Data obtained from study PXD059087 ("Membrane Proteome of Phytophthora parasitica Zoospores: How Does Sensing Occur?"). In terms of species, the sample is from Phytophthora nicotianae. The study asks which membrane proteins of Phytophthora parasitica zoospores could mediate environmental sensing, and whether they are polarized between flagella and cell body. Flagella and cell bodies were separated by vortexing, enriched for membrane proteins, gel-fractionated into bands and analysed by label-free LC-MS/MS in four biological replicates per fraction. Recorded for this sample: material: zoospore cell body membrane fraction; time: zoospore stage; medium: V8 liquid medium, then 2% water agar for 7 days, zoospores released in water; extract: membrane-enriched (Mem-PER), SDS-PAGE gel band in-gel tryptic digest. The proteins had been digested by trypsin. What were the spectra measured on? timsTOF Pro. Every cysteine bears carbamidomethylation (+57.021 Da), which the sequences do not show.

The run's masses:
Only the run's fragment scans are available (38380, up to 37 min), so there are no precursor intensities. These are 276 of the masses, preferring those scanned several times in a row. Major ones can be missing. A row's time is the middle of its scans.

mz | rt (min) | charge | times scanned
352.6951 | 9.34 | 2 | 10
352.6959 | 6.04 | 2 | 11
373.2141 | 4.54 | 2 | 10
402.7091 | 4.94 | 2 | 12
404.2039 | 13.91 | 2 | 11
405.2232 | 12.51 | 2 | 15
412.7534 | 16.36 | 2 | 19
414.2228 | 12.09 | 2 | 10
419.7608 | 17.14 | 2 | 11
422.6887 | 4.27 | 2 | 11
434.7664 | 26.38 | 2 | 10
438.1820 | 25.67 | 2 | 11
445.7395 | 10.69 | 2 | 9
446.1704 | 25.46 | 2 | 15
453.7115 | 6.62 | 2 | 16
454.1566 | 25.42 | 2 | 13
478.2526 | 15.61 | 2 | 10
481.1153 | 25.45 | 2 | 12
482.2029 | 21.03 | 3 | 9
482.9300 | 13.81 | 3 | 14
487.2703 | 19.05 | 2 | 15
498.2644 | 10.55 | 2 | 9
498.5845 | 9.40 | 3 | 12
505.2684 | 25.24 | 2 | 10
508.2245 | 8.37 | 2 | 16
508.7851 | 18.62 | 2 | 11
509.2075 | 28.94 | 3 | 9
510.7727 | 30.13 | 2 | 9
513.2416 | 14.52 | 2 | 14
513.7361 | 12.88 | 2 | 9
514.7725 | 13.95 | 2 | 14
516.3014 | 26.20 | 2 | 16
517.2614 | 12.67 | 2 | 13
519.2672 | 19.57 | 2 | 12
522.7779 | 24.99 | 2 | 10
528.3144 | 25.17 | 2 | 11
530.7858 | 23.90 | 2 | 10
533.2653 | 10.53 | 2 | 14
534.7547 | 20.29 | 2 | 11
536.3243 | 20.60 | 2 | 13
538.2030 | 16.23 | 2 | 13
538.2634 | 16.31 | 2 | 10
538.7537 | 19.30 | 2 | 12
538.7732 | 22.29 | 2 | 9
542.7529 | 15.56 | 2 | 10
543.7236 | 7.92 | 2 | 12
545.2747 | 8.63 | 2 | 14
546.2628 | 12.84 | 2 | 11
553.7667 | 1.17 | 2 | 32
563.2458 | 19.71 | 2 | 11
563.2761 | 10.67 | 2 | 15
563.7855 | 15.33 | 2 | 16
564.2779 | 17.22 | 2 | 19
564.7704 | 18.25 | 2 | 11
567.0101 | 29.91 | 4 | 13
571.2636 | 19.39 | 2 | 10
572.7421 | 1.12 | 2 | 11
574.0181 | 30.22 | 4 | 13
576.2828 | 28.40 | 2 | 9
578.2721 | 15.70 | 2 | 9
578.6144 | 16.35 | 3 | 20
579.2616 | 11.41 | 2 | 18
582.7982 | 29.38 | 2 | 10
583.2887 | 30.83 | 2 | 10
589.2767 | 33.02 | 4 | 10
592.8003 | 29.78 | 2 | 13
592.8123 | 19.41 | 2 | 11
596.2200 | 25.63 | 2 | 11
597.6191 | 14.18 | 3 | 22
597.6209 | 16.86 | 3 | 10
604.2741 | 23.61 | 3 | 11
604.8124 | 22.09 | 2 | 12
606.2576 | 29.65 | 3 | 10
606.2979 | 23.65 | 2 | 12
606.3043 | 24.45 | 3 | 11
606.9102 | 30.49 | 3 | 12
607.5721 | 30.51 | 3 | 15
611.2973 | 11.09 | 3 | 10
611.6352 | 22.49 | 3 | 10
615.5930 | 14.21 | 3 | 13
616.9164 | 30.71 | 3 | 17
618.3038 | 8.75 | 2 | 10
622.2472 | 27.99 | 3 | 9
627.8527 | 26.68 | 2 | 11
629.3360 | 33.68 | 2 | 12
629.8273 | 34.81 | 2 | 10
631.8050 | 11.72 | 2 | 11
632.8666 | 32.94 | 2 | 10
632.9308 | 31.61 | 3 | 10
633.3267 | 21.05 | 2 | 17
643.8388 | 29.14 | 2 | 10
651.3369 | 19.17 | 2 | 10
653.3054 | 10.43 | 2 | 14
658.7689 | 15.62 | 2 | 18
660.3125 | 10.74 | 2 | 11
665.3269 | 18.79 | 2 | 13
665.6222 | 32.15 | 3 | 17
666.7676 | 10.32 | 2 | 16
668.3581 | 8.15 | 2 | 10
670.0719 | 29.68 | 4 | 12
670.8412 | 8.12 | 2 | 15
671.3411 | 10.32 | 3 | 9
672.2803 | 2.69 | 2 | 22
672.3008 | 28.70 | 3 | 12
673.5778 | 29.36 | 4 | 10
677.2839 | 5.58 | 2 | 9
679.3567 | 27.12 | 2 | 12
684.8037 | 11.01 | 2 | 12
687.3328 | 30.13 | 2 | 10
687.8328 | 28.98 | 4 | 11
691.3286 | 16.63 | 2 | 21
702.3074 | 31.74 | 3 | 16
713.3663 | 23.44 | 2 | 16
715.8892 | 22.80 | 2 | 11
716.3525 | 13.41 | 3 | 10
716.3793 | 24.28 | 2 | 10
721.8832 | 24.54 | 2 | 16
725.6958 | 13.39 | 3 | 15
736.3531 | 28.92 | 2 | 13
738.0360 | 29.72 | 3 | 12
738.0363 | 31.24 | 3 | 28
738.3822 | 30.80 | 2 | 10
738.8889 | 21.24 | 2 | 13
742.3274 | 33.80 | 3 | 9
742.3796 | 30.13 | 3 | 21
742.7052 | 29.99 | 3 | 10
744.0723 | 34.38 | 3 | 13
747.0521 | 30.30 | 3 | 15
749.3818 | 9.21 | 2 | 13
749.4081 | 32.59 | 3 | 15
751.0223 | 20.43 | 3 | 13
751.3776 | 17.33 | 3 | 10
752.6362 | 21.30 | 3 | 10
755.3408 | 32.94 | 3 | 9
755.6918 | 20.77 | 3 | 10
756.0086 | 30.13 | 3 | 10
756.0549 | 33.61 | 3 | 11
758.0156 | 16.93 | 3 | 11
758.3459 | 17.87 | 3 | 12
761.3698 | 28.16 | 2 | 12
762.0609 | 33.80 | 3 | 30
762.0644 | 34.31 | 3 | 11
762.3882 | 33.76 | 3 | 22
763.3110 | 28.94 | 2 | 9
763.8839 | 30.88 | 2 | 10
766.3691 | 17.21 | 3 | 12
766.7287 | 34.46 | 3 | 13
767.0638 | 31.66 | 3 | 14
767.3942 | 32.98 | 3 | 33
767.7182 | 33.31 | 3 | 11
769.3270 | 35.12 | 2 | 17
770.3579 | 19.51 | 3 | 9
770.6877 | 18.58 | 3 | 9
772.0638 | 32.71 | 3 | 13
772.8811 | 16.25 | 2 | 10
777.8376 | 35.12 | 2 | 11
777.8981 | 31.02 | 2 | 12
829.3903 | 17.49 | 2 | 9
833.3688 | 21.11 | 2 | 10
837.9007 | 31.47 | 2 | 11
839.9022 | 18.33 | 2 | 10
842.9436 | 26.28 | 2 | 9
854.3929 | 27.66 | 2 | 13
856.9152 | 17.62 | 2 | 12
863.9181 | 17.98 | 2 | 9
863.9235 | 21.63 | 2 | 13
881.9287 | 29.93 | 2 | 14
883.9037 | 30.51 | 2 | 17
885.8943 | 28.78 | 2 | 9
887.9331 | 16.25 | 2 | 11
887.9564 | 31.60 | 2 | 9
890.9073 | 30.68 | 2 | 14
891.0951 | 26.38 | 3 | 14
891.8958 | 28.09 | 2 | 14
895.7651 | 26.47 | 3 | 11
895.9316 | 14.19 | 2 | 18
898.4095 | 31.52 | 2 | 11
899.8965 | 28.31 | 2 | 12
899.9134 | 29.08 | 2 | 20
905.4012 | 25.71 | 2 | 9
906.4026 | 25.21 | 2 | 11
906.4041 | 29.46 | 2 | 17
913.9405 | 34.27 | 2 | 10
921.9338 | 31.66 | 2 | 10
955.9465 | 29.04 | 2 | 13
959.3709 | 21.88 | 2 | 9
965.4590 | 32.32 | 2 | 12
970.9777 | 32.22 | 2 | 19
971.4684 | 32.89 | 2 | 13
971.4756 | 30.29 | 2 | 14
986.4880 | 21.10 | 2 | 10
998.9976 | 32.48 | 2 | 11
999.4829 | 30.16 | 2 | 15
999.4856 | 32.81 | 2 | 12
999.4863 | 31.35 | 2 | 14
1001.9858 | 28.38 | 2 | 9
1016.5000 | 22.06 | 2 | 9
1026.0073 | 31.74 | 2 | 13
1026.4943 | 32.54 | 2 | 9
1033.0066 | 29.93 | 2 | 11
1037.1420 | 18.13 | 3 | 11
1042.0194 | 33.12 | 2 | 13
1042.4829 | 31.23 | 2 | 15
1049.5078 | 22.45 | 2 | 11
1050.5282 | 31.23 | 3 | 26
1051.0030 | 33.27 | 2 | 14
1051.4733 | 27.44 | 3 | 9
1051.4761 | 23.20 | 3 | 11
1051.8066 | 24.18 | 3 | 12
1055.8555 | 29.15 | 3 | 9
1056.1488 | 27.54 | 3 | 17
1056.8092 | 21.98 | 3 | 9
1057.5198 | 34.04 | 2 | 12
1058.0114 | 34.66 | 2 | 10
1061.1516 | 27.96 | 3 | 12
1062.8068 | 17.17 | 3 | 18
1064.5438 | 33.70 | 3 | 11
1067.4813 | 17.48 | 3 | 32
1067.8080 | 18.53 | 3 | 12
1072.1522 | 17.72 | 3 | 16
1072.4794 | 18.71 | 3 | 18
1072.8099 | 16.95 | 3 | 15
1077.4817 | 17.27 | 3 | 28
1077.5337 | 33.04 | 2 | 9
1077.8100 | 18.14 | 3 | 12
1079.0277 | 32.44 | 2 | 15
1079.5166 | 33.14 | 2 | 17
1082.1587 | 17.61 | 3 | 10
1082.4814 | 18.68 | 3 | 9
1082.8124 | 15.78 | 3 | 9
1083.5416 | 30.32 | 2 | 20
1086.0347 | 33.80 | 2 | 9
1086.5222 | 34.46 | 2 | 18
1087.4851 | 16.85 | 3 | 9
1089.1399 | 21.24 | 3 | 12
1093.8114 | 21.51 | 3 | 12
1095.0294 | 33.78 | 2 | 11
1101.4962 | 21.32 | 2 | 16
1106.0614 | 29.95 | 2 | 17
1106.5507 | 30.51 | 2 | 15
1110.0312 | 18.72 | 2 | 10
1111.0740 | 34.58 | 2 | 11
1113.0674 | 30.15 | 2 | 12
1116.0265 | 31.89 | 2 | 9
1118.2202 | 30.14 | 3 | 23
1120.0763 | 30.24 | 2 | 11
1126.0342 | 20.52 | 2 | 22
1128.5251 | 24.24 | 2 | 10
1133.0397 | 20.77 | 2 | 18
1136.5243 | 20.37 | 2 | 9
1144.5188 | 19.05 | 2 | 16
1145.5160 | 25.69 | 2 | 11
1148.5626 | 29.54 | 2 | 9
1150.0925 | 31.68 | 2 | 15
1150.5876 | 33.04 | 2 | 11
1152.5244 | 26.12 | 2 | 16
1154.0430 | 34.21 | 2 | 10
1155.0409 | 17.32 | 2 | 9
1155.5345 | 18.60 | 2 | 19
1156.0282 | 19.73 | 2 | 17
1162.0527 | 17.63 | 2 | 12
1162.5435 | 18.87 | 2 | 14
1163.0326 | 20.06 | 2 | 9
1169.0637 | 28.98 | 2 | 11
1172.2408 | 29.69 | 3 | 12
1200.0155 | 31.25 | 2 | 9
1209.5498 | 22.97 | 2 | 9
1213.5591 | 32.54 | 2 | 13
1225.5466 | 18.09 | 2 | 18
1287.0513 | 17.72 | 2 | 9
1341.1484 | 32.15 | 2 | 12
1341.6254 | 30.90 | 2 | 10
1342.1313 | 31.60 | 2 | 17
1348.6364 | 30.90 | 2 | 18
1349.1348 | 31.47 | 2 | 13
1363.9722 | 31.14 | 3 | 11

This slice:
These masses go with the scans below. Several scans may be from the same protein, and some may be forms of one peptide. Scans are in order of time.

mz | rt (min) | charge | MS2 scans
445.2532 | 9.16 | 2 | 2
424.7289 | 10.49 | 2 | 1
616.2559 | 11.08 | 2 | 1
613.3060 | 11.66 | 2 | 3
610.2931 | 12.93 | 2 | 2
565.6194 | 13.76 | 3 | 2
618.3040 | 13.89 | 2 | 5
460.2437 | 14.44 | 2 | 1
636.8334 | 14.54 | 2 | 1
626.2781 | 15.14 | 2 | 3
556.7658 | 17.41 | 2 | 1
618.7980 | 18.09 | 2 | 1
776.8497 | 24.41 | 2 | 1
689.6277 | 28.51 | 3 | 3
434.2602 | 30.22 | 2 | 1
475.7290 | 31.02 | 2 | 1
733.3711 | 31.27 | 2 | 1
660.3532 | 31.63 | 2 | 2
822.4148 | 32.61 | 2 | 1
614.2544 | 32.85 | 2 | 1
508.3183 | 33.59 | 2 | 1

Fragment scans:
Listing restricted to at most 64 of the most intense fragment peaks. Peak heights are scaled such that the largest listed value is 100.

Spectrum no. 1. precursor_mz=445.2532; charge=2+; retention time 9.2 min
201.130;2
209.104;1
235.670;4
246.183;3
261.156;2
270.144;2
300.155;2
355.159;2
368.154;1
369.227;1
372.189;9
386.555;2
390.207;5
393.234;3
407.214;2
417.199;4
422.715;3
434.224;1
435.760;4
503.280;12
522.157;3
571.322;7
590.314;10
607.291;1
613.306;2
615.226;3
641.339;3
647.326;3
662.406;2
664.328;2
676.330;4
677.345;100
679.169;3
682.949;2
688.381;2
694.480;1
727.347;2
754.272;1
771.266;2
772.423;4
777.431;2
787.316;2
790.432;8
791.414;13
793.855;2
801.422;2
Annotated peaks: {"261.156": "y2", "503.280": "y4", "590.314": "y5", "677.345": "y6", "790.432": "y7", "372.189": "y3-H2O", "772.423": "y7-H2O", "417.199": "internal-SSIE"}
Match: VISSIENK (confident)

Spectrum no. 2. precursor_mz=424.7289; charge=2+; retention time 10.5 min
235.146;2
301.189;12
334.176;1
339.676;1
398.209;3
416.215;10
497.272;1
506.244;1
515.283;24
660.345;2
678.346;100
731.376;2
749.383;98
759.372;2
Annotated peaks: {"301.189": "y3", "416.215": "y4", "515.283": "y5", "678.346": "y6", "339.676": "y6²⁺", "749.383": "y7", "334.176": "b3", "497.272": "y5-H2O", "731.376": "y7-H2O"}
Match: VAYVDGPK (confident)

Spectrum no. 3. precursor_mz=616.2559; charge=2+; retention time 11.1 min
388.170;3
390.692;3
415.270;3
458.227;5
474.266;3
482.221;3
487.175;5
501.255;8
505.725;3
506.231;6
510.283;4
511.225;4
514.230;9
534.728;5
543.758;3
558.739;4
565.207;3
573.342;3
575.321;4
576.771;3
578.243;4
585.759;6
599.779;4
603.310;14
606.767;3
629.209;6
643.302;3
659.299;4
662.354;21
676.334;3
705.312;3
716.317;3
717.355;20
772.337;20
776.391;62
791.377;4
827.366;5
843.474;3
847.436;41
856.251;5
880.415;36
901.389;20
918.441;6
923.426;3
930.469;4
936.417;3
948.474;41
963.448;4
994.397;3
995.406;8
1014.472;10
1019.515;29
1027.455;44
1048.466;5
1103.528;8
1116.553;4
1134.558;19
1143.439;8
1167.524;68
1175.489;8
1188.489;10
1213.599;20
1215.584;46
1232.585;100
Annotated peaks: {"474.266": "y4", "603.310": "y5", "717.355": "y6", "880.415": "y7", "1027.455": "y8", "514.230": "y8²⁺", "629.209": "b5", "963.448": "y8-CH4SO", "565.207": "b5-CH4SO", "856.251": "b7-NH3"}
Match: GM[Oxidation]M[Oxidation]YNEDAIR (confident)

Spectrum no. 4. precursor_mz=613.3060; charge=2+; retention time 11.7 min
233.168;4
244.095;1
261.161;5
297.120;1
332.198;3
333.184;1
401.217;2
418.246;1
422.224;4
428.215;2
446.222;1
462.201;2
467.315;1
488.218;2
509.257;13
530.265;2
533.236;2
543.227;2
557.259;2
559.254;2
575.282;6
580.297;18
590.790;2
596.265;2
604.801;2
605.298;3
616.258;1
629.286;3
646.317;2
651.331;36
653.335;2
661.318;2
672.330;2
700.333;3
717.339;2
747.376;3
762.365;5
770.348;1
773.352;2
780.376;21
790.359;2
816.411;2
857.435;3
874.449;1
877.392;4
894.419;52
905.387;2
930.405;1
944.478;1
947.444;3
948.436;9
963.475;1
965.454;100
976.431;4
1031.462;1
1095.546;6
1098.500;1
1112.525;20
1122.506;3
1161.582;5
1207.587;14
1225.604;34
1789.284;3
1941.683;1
Annotated peaks: {"422.224": "y4", "509.257": "y5", "580.297": "y6", "651.331": "y7", "780.376": "y8", "894.419": "y9", "965.454": "y10", "1112.525": "y11", "261.161": "b2", "332.198": "b3", "575.282": "b5", "646.317": "b6", "762.365": "y8-H2O", "877.392": "y9-NH3", "947.444": "y10-H2O", "948.436": "y10-NH3", "700.333": "b7-NH3", "233.168": "a2", "604.801": "prec-NH3²⁺", "1225.604": "prec", "244.095": "internal-NE", "462.201": "internal-FANE"}
Match: LFANEAASSTSK (confident)

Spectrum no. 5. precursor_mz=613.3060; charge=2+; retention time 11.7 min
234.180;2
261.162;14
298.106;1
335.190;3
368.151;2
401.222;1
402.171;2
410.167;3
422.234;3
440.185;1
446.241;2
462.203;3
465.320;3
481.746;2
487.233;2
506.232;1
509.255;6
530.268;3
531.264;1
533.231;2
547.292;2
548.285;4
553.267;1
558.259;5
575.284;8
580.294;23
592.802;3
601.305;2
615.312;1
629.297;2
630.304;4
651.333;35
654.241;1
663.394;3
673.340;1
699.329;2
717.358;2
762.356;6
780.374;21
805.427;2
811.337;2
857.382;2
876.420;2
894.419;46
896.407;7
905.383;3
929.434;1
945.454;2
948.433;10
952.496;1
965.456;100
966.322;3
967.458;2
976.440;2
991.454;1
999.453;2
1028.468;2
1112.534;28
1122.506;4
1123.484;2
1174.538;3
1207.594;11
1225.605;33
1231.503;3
The same precursor as scan 4 and at about the same time. The peaks in common include that scan's b5, y5, y6, y7, y8, y9, y10 and y11.
Annotated peaks: {"335.190": "y3", "509.255": "y5", "580.294": "y6", "651.333": "y7", "780.374": "y8", "894.419": "y9", "965.456": "y10", "1112.534": "y11", "261.162": "b2", "446.241": "b4", "575.284": "b5", "717.358": "b7", "948.433": "y10-NH3", "558.259": "b5-NH3", "629.297": "b6-NH3", "547.292": "a5", "1225.605": "prec", "462.203": "internal-FANE"}
Match: LFANEAASSTSK (confident)

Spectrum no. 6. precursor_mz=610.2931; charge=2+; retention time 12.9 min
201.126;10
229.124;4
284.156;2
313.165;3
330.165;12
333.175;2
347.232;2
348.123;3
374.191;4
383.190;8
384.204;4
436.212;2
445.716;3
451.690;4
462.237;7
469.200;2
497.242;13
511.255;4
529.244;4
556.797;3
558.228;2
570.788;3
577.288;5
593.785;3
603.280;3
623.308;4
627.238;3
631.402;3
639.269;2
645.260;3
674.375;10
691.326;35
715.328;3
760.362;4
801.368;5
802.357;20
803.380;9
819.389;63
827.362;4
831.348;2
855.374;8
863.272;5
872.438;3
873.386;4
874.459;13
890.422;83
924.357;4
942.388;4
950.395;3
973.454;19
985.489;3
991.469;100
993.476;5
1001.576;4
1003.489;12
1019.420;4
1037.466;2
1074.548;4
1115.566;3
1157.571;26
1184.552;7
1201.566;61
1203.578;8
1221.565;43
Annotated peaks: {"347.232": "y3", "577.288": "y5", "691.326": "y6", "819.389": "y7", "890.422": "y8", "445.716": "y8²⁺", "991.469": "y9", "330.165": "b3", "801.368": "y7-H2O", "802.357": "y7-NH3", "873.386": "y8-NH3", "973.454": "y9-H2O", "383.190": "b4-H2O", "511.255": "b5-H2O", "942.388": "b9-H2O", "201.126": "a2"}
Match: DLTAQNDDSIK (confident)

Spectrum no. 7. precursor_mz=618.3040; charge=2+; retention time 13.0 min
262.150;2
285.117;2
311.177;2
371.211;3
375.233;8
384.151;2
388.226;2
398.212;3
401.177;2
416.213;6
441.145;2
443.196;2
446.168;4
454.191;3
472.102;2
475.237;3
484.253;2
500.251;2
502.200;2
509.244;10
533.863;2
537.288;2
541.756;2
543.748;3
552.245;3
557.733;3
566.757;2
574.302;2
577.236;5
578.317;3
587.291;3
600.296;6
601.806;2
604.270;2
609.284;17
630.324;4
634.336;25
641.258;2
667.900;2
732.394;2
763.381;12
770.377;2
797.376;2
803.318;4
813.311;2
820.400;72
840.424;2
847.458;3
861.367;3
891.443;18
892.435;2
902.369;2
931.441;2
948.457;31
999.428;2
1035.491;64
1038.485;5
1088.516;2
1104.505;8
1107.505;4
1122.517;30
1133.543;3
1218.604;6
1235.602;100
Annotated peaks: {"262.150": "y2", "375.233": "y3", "634.336": "y5", "763.381": "y6", "820.400": "y7", "891.443": "y8", "948.457": "y9", "1035.491": "y10", "1122.517": "y11", "416.213": "b5", "861.367": "b9", "931.441": "y9-NH3", "509.244": "y10-H2O²⁺", "1104.505": "y11-H2O", "1235.602": "prec", "446.168": "internal-GECV"}
Match: LSSGAGECVISR (confident)

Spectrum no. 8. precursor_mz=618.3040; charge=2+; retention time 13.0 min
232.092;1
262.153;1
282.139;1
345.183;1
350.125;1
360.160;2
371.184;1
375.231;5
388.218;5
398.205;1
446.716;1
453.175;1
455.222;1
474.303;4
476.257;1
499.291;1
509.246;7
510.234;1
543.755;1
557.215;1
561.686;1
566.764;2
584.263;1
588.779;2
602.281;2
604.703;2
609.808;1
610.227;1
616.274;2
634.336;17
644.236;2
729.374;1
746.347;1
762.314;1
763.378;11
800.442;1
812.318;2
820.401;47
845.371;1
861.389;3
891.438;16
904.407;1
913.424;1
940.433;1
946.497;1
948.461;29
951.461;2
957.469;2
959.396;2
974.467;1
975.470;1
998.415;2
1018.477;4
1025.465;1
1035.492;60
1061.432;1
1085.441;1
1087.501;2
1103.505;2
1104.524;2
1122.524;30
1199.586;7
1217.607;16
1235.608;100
Same precursor as scan 7 and at about the same time. Shared peaks include scan 7's y3, y5, y6, y7, y8, y9, y10 and y11.
Annotated peaks: {"262.153": "y2", "375.231": "y3", "474.303": "y4", "634.336": "y5", "763.378": "y6", "820.401": "y7", "891.438": "y8", "948.461": "y9", "1035.492": "y10", "1122.524": "y11", "345.183": "b4", "602.281": "b7", "762.314": "b8", "861.389": "b9", "974.467": "b10", "746.347": "y6-NH3", "1018.477": "y10-NH3", "509.246": "y10-H2O²⁺", "1104.524": "y11-H2O", "398.205": "b5-H2O", "455.222": "b6-H2O", "584.263": "b7-H2O", "1235.608": "prec", "232.092": "internal-SSG", "975.470": "b10+i"}
Match: LSSGAGECVISR (confident)

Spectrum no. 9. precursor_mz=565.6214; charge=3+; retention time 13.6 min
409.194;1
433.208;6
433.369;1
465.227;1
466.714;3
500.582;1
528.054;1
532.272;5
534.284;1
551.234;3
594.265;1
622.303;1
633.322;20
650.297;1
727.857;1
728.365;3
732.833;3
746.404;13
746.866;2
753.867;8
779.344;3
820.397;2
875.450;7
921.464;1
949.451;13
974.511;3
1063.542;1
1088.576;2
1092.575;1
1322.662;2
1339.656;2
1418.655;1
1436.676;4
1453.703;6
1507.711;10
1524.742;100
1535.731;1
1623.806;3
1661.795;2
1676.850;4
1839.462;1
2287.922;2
Annotated peaks: {"433.208": "y3", "532.272": "y4", "633.322": "y5", "746.404": "y6", "875.450": "y7", "974.511": "y8", "1088.576": "y9", "1339.656": "y11", "1453.703": "y12", "1524.742": "y13", "1623.806": "y14", "820.397": "b8", "949.451": "b9", "1436.676": "y12-NH3", "1507.711": "y13-NH3", "753.867": "y13-H2O²⁺", "466.714": "b9-NH3²⁺"}
Match: AVANNHNVELTVEER (confident)

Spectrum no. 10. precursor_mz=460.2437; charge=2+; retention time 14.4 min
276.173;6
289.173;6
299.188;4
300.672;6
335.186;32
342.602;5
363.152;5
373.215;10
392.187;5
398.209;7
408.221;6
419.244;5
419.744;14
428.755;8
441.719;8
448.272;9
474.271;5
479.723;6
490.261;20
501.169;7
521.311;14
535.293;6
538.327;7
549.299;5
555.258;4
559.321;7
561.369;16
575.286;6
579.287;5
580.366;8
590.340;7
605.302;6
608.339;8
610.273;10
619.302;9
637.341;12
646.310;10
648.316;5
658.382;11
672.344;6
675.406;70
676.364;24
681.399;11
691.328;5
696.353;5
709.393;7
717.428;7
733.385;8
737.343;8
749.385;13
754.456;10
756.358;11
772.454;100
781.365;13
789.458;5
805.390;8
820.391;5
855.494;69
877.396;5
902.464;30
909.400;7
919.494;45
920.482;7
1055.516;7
Annotated peaks: {"335.186": "y3", "448.272": "y4", "561.369": "y5", "675.406": "y6", "772.454": "y7", "672.344": "b6", "658.382": "y6-NH3", "754.456": "y7-H2O", "408.221": "b4-CH4SO", "521.311": "b5-CH4SO", "608.339": "b6-CH4SO", "709.393": "b7-CH4SO", "756.358": "b7-NH3", "919.494": "prec"}
Match: M[Oxidation]PNLLSTK (likely)

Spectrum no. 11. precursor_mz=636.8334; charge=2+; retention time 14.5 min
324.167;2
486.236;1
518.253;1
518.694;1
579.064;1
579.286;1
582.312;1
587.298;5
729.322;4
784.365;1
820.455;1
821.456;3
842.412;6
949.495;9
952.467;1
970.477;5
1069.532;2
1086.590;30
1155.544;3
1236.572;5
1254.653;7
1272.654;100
Annotated peaks: {"820.455": "y7", "949.495": "y8", "587.298": "y10²⁺", "324.167": "b3", "729.322": "b6", "842.412": "b7", "970.477": "b8", "1069.532": "b9", "952.467": "b8-H2O", "1272.654": "prec"}
Match: VSHEEFIQVGK (confident)

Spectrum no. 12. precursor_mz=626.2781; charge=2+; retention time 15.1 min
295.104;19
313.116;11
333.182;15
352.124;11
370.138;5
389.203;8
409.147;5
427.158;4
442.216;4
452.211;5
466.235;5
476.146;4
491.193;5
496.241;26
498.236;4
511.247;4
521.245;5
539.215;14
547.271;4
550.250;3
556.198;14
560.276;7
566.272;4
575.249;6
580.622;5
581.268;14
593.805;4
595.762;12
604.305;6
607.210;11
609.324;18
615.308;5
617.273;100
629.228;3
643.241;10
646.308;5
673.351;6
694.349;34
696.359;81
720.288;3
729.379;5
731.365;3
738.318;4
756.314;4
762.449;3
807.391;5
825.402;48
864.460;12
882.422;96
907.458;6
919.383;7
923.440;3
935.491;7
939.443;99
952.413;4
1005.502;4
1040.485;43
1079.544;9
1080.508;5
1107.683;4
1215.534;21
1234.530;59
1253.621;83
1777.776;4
Annotated peaks: {"333.182": "y3", "496.241": "y4", "609.324": "y5", "696.359": "y6", "825.402": "y7", "882.422": "y8", "939.443": "y9", "1040.485": "y10", "313.116": "b4", "370.138": "b5", "427.158": "b6", "556.198": "b7", "643.241": "b8", "756.314": "b9", "919.383": "b10", "807.391": "y7-H2O", "295.104": "b4-H2O", "352.124": "b5-H2O", "409.147": "b6-H2O", "738.318": "b9-H2O", "617.273": "prec-H2O²⁺"}
Match: GD[Dehydrated]GTGGESIYGEK (likely); or GDGT[Dehydrated]GGESIYGEK (unlikely)

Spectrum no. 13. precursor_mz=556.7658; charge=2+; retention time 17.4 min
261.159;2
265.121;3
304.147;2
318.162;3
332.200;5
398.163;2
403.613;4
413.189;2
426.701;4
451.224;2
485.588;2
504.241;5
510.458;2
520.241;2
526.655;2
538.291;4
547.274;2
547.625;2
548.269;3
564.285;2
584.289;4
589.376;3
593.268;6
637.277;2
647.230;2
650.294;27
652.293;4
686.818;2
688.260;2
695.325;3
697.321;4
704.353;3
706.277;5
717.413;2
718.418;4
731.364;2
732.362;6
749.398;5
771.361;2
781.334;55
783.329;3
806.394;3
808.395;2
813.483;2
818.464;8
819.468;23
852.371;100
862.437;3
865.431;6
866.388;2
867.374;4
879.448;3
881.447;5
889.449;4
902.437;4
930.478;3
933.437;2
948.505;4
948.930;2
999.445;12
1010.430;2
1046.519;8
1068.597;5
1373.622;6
Annotated peaks: {"593.268": "y6", "650.294": "y7", "781.334": "y8", "852.371": "y9", "999.445": "y10", "261.159": "b2", "332.200": "b3"}
Match: LFAMGCGGTAK (probable)

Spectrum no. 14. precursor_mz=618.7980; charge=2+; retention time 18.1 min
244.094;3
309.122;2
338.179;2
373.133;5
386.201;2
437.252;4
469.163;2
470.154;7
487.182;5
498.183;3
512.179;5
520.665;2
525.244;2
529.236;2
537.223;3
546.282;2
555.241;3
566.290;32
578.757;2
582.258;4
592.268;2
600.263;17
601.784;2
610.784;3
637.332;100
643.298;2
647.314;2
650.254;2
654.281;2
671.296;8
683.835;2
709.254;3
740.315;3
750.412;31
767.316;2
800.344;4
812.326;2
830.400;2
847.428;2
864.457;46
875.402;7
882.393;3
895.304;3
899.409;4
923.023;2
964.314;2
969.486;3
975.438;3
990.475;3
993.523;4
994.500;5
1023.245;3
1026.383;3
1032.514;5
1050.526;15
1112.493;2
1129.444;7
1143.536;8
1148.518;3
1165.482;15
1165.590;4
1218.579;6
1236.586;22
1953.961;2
Annotated peaks: {"338.179": "y2", "437.252": "y3", "566.290": "y4", "637.332": "y5", "750.412": "y6", "864.457": "y7", "1050.526": "y9", "244.094": "b3", "373.133": "b4", "487.182": "b5", "600.263": "b6", "671.296": "b7", "800.344": "b8", "899.409": "b9", "847.428": "y7-NH3", "1032.514": "y9-H2O", "1148.518": "y10-NH3", "469.163": "b5-H2O", "470.154": "b5-NH3", "582.258": "b6-H2O", "654.281": "b7-NH3", "882.393": "b9-NH3", "1236.586": "prec"}
Match: ADGENIAEVYR (confident)

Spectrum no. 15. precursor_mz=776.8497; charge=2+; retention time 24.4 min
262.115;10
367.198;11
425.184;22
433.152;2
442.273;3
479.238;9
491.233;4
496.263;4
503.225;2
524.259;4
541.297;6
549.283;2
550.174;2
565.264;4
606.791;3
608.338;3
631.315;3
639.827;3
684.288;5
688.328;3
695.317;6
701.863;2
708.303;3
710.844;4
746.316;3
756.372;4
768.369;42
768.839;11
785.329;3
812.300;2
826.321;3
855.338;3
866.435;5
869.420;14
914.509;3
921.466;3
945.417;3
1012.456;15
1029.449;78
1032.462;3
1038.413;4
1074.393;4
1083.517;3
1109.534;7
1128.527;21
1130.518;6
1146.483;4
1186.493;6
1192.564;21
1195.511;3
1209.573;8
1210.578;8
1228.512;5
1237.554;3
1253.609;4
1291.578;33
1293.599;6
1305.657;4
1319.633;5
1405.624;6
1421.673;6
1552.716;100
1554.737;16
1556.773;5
Annotated peaks: {"367.198": "y3", "608.338": "y5", "768.369": "y6", "869.420": "y7", "1029.449": "y8", "1128.527": "y9", "1291.578": "y10", "1405.624": "y11", "262.115": "b2", "425.184": "b3", "524.259": "b4", "684.288": "b5", "785.329": "b6", "1186.493": "b9", "503.225": "internal-TCQI", "550.174": "internal-CTCQ"}
Match: FNYVCTCQIYGK (confident)

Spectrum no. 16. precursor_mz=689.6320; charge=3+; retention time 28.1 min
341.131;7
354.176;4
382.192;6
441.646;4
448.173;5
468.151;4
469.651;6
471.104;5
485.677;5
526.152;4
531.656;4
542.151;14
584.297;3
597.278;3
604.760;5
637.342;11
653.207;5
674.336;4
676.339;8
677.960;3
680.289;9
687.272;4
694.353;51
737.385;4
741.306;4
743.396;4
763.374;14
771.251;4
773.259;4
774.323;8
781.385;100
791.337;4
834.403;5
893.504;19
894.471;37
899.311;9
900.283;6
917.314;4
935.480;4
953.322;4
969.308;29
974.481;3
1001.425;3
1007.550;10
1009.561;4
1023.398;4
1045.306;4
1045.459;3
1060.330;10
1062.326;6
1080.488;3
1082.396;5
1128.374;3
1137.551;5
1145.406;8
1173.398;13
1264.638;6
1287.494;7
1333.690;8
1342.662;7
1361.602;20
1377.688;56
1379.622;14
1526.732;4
Annotated peaks: nothing assigned
Match: no peptide assigned

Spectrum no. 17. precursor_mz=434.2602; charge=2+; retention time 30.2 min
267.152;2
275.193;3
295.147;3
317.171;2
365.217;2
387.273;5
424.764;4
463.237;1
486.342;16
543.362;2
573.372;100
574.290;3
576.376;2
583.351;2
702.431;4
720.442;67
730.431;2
Annotated peaks: {"387.273": "y3", "486.342": "y4", "573.372": "y5", "720.442": "y6", "295.147": "b2", "702.431": "y6-H2O", "463.237": "b4-H2O", "267.152": "a2"}
Match: FFSVLVR (confident)

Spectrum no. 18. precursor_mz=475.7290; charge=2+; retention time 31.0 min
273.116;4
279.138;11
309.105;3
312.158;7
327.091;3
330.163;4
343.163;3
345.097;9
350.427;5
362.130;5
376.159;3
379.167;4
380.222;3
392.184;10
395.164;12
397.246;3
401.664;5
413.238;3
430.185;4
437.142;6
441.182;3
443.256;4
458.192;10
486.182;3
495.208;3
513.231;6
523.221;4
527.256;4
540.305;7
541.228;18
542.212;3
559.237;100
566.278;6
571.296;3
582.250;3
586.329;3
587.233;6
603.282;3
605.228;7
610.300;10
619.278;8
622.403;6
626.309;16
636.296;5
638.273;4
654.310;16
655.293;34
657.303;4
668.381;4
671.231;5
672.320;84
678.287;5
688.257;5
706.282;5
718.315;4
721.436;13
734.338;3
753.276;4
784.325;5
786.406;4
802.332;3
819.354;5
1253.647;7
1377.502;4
Annotated peaks: {"279.138": "y2", "343.163": "b3", "458.192": "b4", "559.237": "b5", "672.320": "b6", "819.354": "b7", "541.228": "b5-H2O", "542.212": "b5-NH3", "654.310": "b6-H2O", "655.293": "b6-NH3", "802.332": "b7-NH3"}
Match: ENVDTLM[Oxidation]I (probable)

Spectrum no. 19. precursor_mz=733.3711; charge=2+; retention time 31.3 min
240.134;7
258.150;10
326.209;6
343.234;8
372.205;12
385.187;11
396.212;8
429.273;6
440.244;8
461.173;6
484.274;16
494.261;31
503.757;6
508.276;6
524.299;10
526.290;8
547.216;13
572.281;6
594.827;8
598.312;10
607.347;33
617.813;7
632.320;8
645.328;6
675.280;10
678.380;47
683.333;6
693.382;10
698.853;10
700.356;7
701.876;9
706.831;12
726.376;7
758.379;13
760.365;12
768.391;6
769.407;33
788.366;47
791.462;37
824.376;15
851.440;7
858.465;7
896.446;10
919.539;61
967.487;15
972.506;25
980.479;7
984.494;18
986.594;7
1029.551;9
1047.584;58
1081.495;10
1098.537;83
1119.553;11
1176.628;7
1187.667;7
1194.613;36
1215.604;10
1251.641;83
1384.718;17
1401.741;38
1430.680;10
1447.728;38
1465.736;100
Annotated peaks: {"494.261": "y4", "607.347": "y5", "678.380": "y6", "791.462": "y7", "919.539": "y8", "1047.584": "y9", "524.299": "y9²⁺", "1194.613": "y10", "1251.641": "y11", "547.216": "b5", "675.280": "b6", "788.366": "b7", "1119.553": "b10", "1176.628": "y10-H2O", "617.813": "y11-NH3²⁺", "760.365": "a7", "1465.736": "prec"}
Match: DVGM[Oxidation]QQLALFEAK (confident)

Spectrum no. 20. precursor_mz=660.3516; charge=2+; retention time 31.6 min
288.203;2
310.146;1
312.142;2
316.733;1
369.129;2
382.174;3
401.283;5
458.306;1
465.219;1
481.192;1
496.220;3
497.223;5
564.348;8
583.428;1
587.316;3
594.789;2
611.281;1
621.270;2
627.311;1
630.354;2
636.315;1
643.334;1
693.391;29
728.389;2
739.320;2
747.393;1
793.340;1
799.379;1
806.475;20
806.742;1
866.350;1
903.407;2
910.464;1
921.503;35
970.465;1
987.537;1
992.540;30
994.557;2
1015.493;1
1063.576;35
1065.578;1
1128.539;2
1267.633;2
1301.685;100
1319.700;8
Annotated peaks: {"288.203": "y2", "401.283": "y3", "564.348": "y4", "693.391": "y5", "806.475": "y6", "921.503": "y7", "992.540": "y8", "1063.576": "y9", "627.311": "b6", "587.316": "y10-H2O²⁺", "382.174": "b4-NH3", "739.320": "b7-NH3", "1319.700": "prec"}
Match: QQAADLEYLLR (confident)

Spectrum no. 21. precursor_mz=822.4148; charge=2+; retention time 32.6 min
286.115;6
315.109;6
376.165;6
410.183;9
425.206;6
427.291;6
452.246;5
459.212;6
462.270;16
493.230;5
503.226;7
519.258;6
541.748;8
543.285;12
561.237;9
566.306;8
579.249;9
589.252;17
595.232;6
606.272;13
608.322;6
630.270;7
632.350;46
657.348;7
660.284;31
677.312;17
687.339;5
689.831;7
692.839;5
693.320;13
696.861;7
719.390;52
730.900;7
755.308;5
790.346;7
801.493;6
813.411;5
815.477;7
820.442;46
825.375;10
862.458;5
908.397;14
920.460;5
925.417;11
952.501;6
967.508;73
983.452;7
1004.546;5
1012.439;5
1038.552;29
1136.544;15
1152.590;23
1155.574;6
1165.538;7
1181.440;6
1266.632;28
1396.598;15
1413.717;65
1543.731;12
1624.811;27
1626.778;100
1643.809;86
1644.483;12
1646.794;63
Annotated peaks: {"632.350": "y6", "719.390": "y7", "820.442": "y8", "967.508": "y9", "1038.552": "y10", "1152.590": "y11", "1266.632": "y12", "1413.717": "y13", "606.272": "b5", "677.312": "b6", "925.417": "b8", "1012.439": "b9", "589.252": "b5-NH3", "660.284": "b6-NH3", "908.397": "b8-NH3", "1165.538": "b11-NH3", "813.411": "prec-H2O²⁺", "1643.809": "prec"}
Match: VMFNNAFTSGLEVSK (confident)

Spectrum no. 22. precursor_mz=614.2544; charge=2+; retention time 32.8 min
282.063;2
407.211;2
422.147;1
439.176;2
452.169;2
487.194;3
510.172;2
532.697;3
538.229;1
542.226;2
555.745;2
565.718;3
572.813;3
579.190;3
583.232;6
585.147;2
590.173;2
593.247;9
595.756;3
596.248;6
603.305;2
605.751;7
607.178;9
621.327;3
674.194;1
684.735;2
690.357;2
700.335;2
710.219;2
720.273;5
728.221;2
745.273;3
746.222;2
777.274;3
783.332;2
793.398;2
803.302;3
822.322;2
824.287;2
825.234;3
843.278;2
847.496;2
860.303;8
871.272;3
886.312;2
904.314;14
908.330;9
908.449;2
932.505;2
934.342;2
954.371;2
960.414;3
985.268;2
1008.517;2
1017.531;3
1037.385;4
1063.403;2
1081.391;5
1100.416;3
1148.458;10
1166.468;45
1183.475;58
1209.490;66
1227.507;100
Annotated peaks: nothing assigned
Match: unknown

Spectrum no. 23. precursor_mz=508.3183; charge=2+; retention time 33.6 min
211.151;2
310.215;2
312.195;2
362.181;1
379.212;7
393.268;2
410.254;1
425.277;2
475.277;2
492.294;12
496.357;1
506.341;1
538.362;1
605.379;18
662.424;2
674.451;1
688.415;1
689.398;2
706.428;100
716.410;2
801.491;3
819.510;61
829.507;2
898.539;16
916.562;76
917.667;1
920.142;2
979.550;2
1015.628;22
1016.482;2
Annotated peaks: {"379.212": "y3", "492.294": "y4", "605.379": "y5", "706.428": "y6", "819.510": "y7", "410.254": "y7²⁺", "916.562": "y8", "310.215": "b3", "362.181": "y3-NH3", "688.415": "y6-H2O", "689.398": "y6-NH3", "801.491": "y7-H2O", "506.341": "b5-H2O", "1015.628": "prec", "312.195": "internal-PLT", "425.277": "internal-PLTI", "538.362": "internal-PLTII"}
Match: VPLTIIGFR (confident)

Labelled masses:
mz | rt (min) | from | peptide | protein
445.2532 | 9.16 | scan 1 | VISSIENK | 14-3-3 protein (W2MRI8)
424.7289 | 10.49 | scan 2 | VAYVDGPK | 1,3-beta-glucan synthase (W2GER1)
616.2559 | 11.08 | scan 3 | GM[Oxidation]M[Oxidation]YNEDAIR | 1,3-beta-glucan synthase (W2GER1)
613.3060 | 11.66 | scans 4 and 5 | LFANEAASSTSK | 1,3-beta-glucan synthase (W2GER1)
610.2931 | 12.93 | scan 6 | DLTAQNDDSIK | 1,3-beta-glucan synthase (W2GER1)
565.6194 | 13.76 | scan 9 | AVANNHNVELTVEER | 14-3-3 protein (W2MRI8)
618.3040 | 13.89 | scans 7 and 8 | LSSGAGECVISR | 1,3-beta-glucan synthase (W2GER1)
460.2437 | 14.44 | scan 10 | M[Oxidation]PNLLSTK (uncertain) | 1,3-beta-glucan synthase (W2GER1), if the peptide is right
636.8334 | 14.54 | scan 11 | VSHEEFIQVGK | 1,3-beta-glucan synthase (W2GER1)
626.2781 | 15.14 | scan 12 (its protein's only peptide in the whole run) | GD[Dehydrated]GTGGESIYGEK (site uncertain) | peptidylprolyl isomerase (A0A0W8D189) (rests on one peptide)
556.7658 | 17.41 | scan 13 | LFAMGCGGTAK | 1,3-beta-glucan synthase (W2GER1)
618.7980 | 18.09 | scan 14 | ADGENIAEVYR | 1,3-beta-glucan synthase (W2GER1)
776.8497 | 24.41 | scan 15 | FNYVCTCQIYGK | 1,3-beta-glucan synthase (W2GER1)
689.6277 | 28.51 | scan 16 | unknown | -
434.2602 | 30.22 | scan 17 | FFSVLVR | 1,3-beta-glucan synthase (W2GER1)
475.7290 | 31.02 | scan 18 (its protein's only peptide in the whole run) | ENVDTLM[Oxidation]I | RxLR effector PexRD54 WY domain-containing protein (W2G811) (rests on one peptide)
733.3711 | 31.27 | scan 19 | DVGM[Oxidation]QQLALFEAK | 1,3-beta-glucan synthase (W2GER1)
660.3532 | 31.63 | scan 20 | QQAADLEYLLR | 1,3-beta-glucan synthase (W2GER1)
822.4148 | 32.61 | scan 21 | VMFNNAFTSGLEVSK | 1,3-beta-glucan synthase (W2GER1)
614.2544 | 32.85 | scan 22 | unknown | -
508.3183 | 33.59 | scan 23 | VPLTIIGFR | 1,3-beta-glucan synthase (W2GER1)

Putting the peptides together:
- Scans 1 and 9: 2 peptides of 14-3-3 protein (AM587_10008175, W2MRI8). These scans cover residues 28-42 and 62-69 of its 249 residues.
- Scans 2, 3, 4, 5, 6, 7, 8, 11, 13, 14, 15, 17, 19, 20, 21 and 23: 14 peptides of 1,3-beta-glucan synthase (L915_13679, W2GER1). These scans cover residues 1163-1173, 1226-1235, 1269-1280, 1287-1297, 1304-1311, 1320-1337, 1397-1405, 1453-1463, 1487-1497, 1500-1524 and 1985-2011 of its 2026 residues. Scan 10 may belong here too.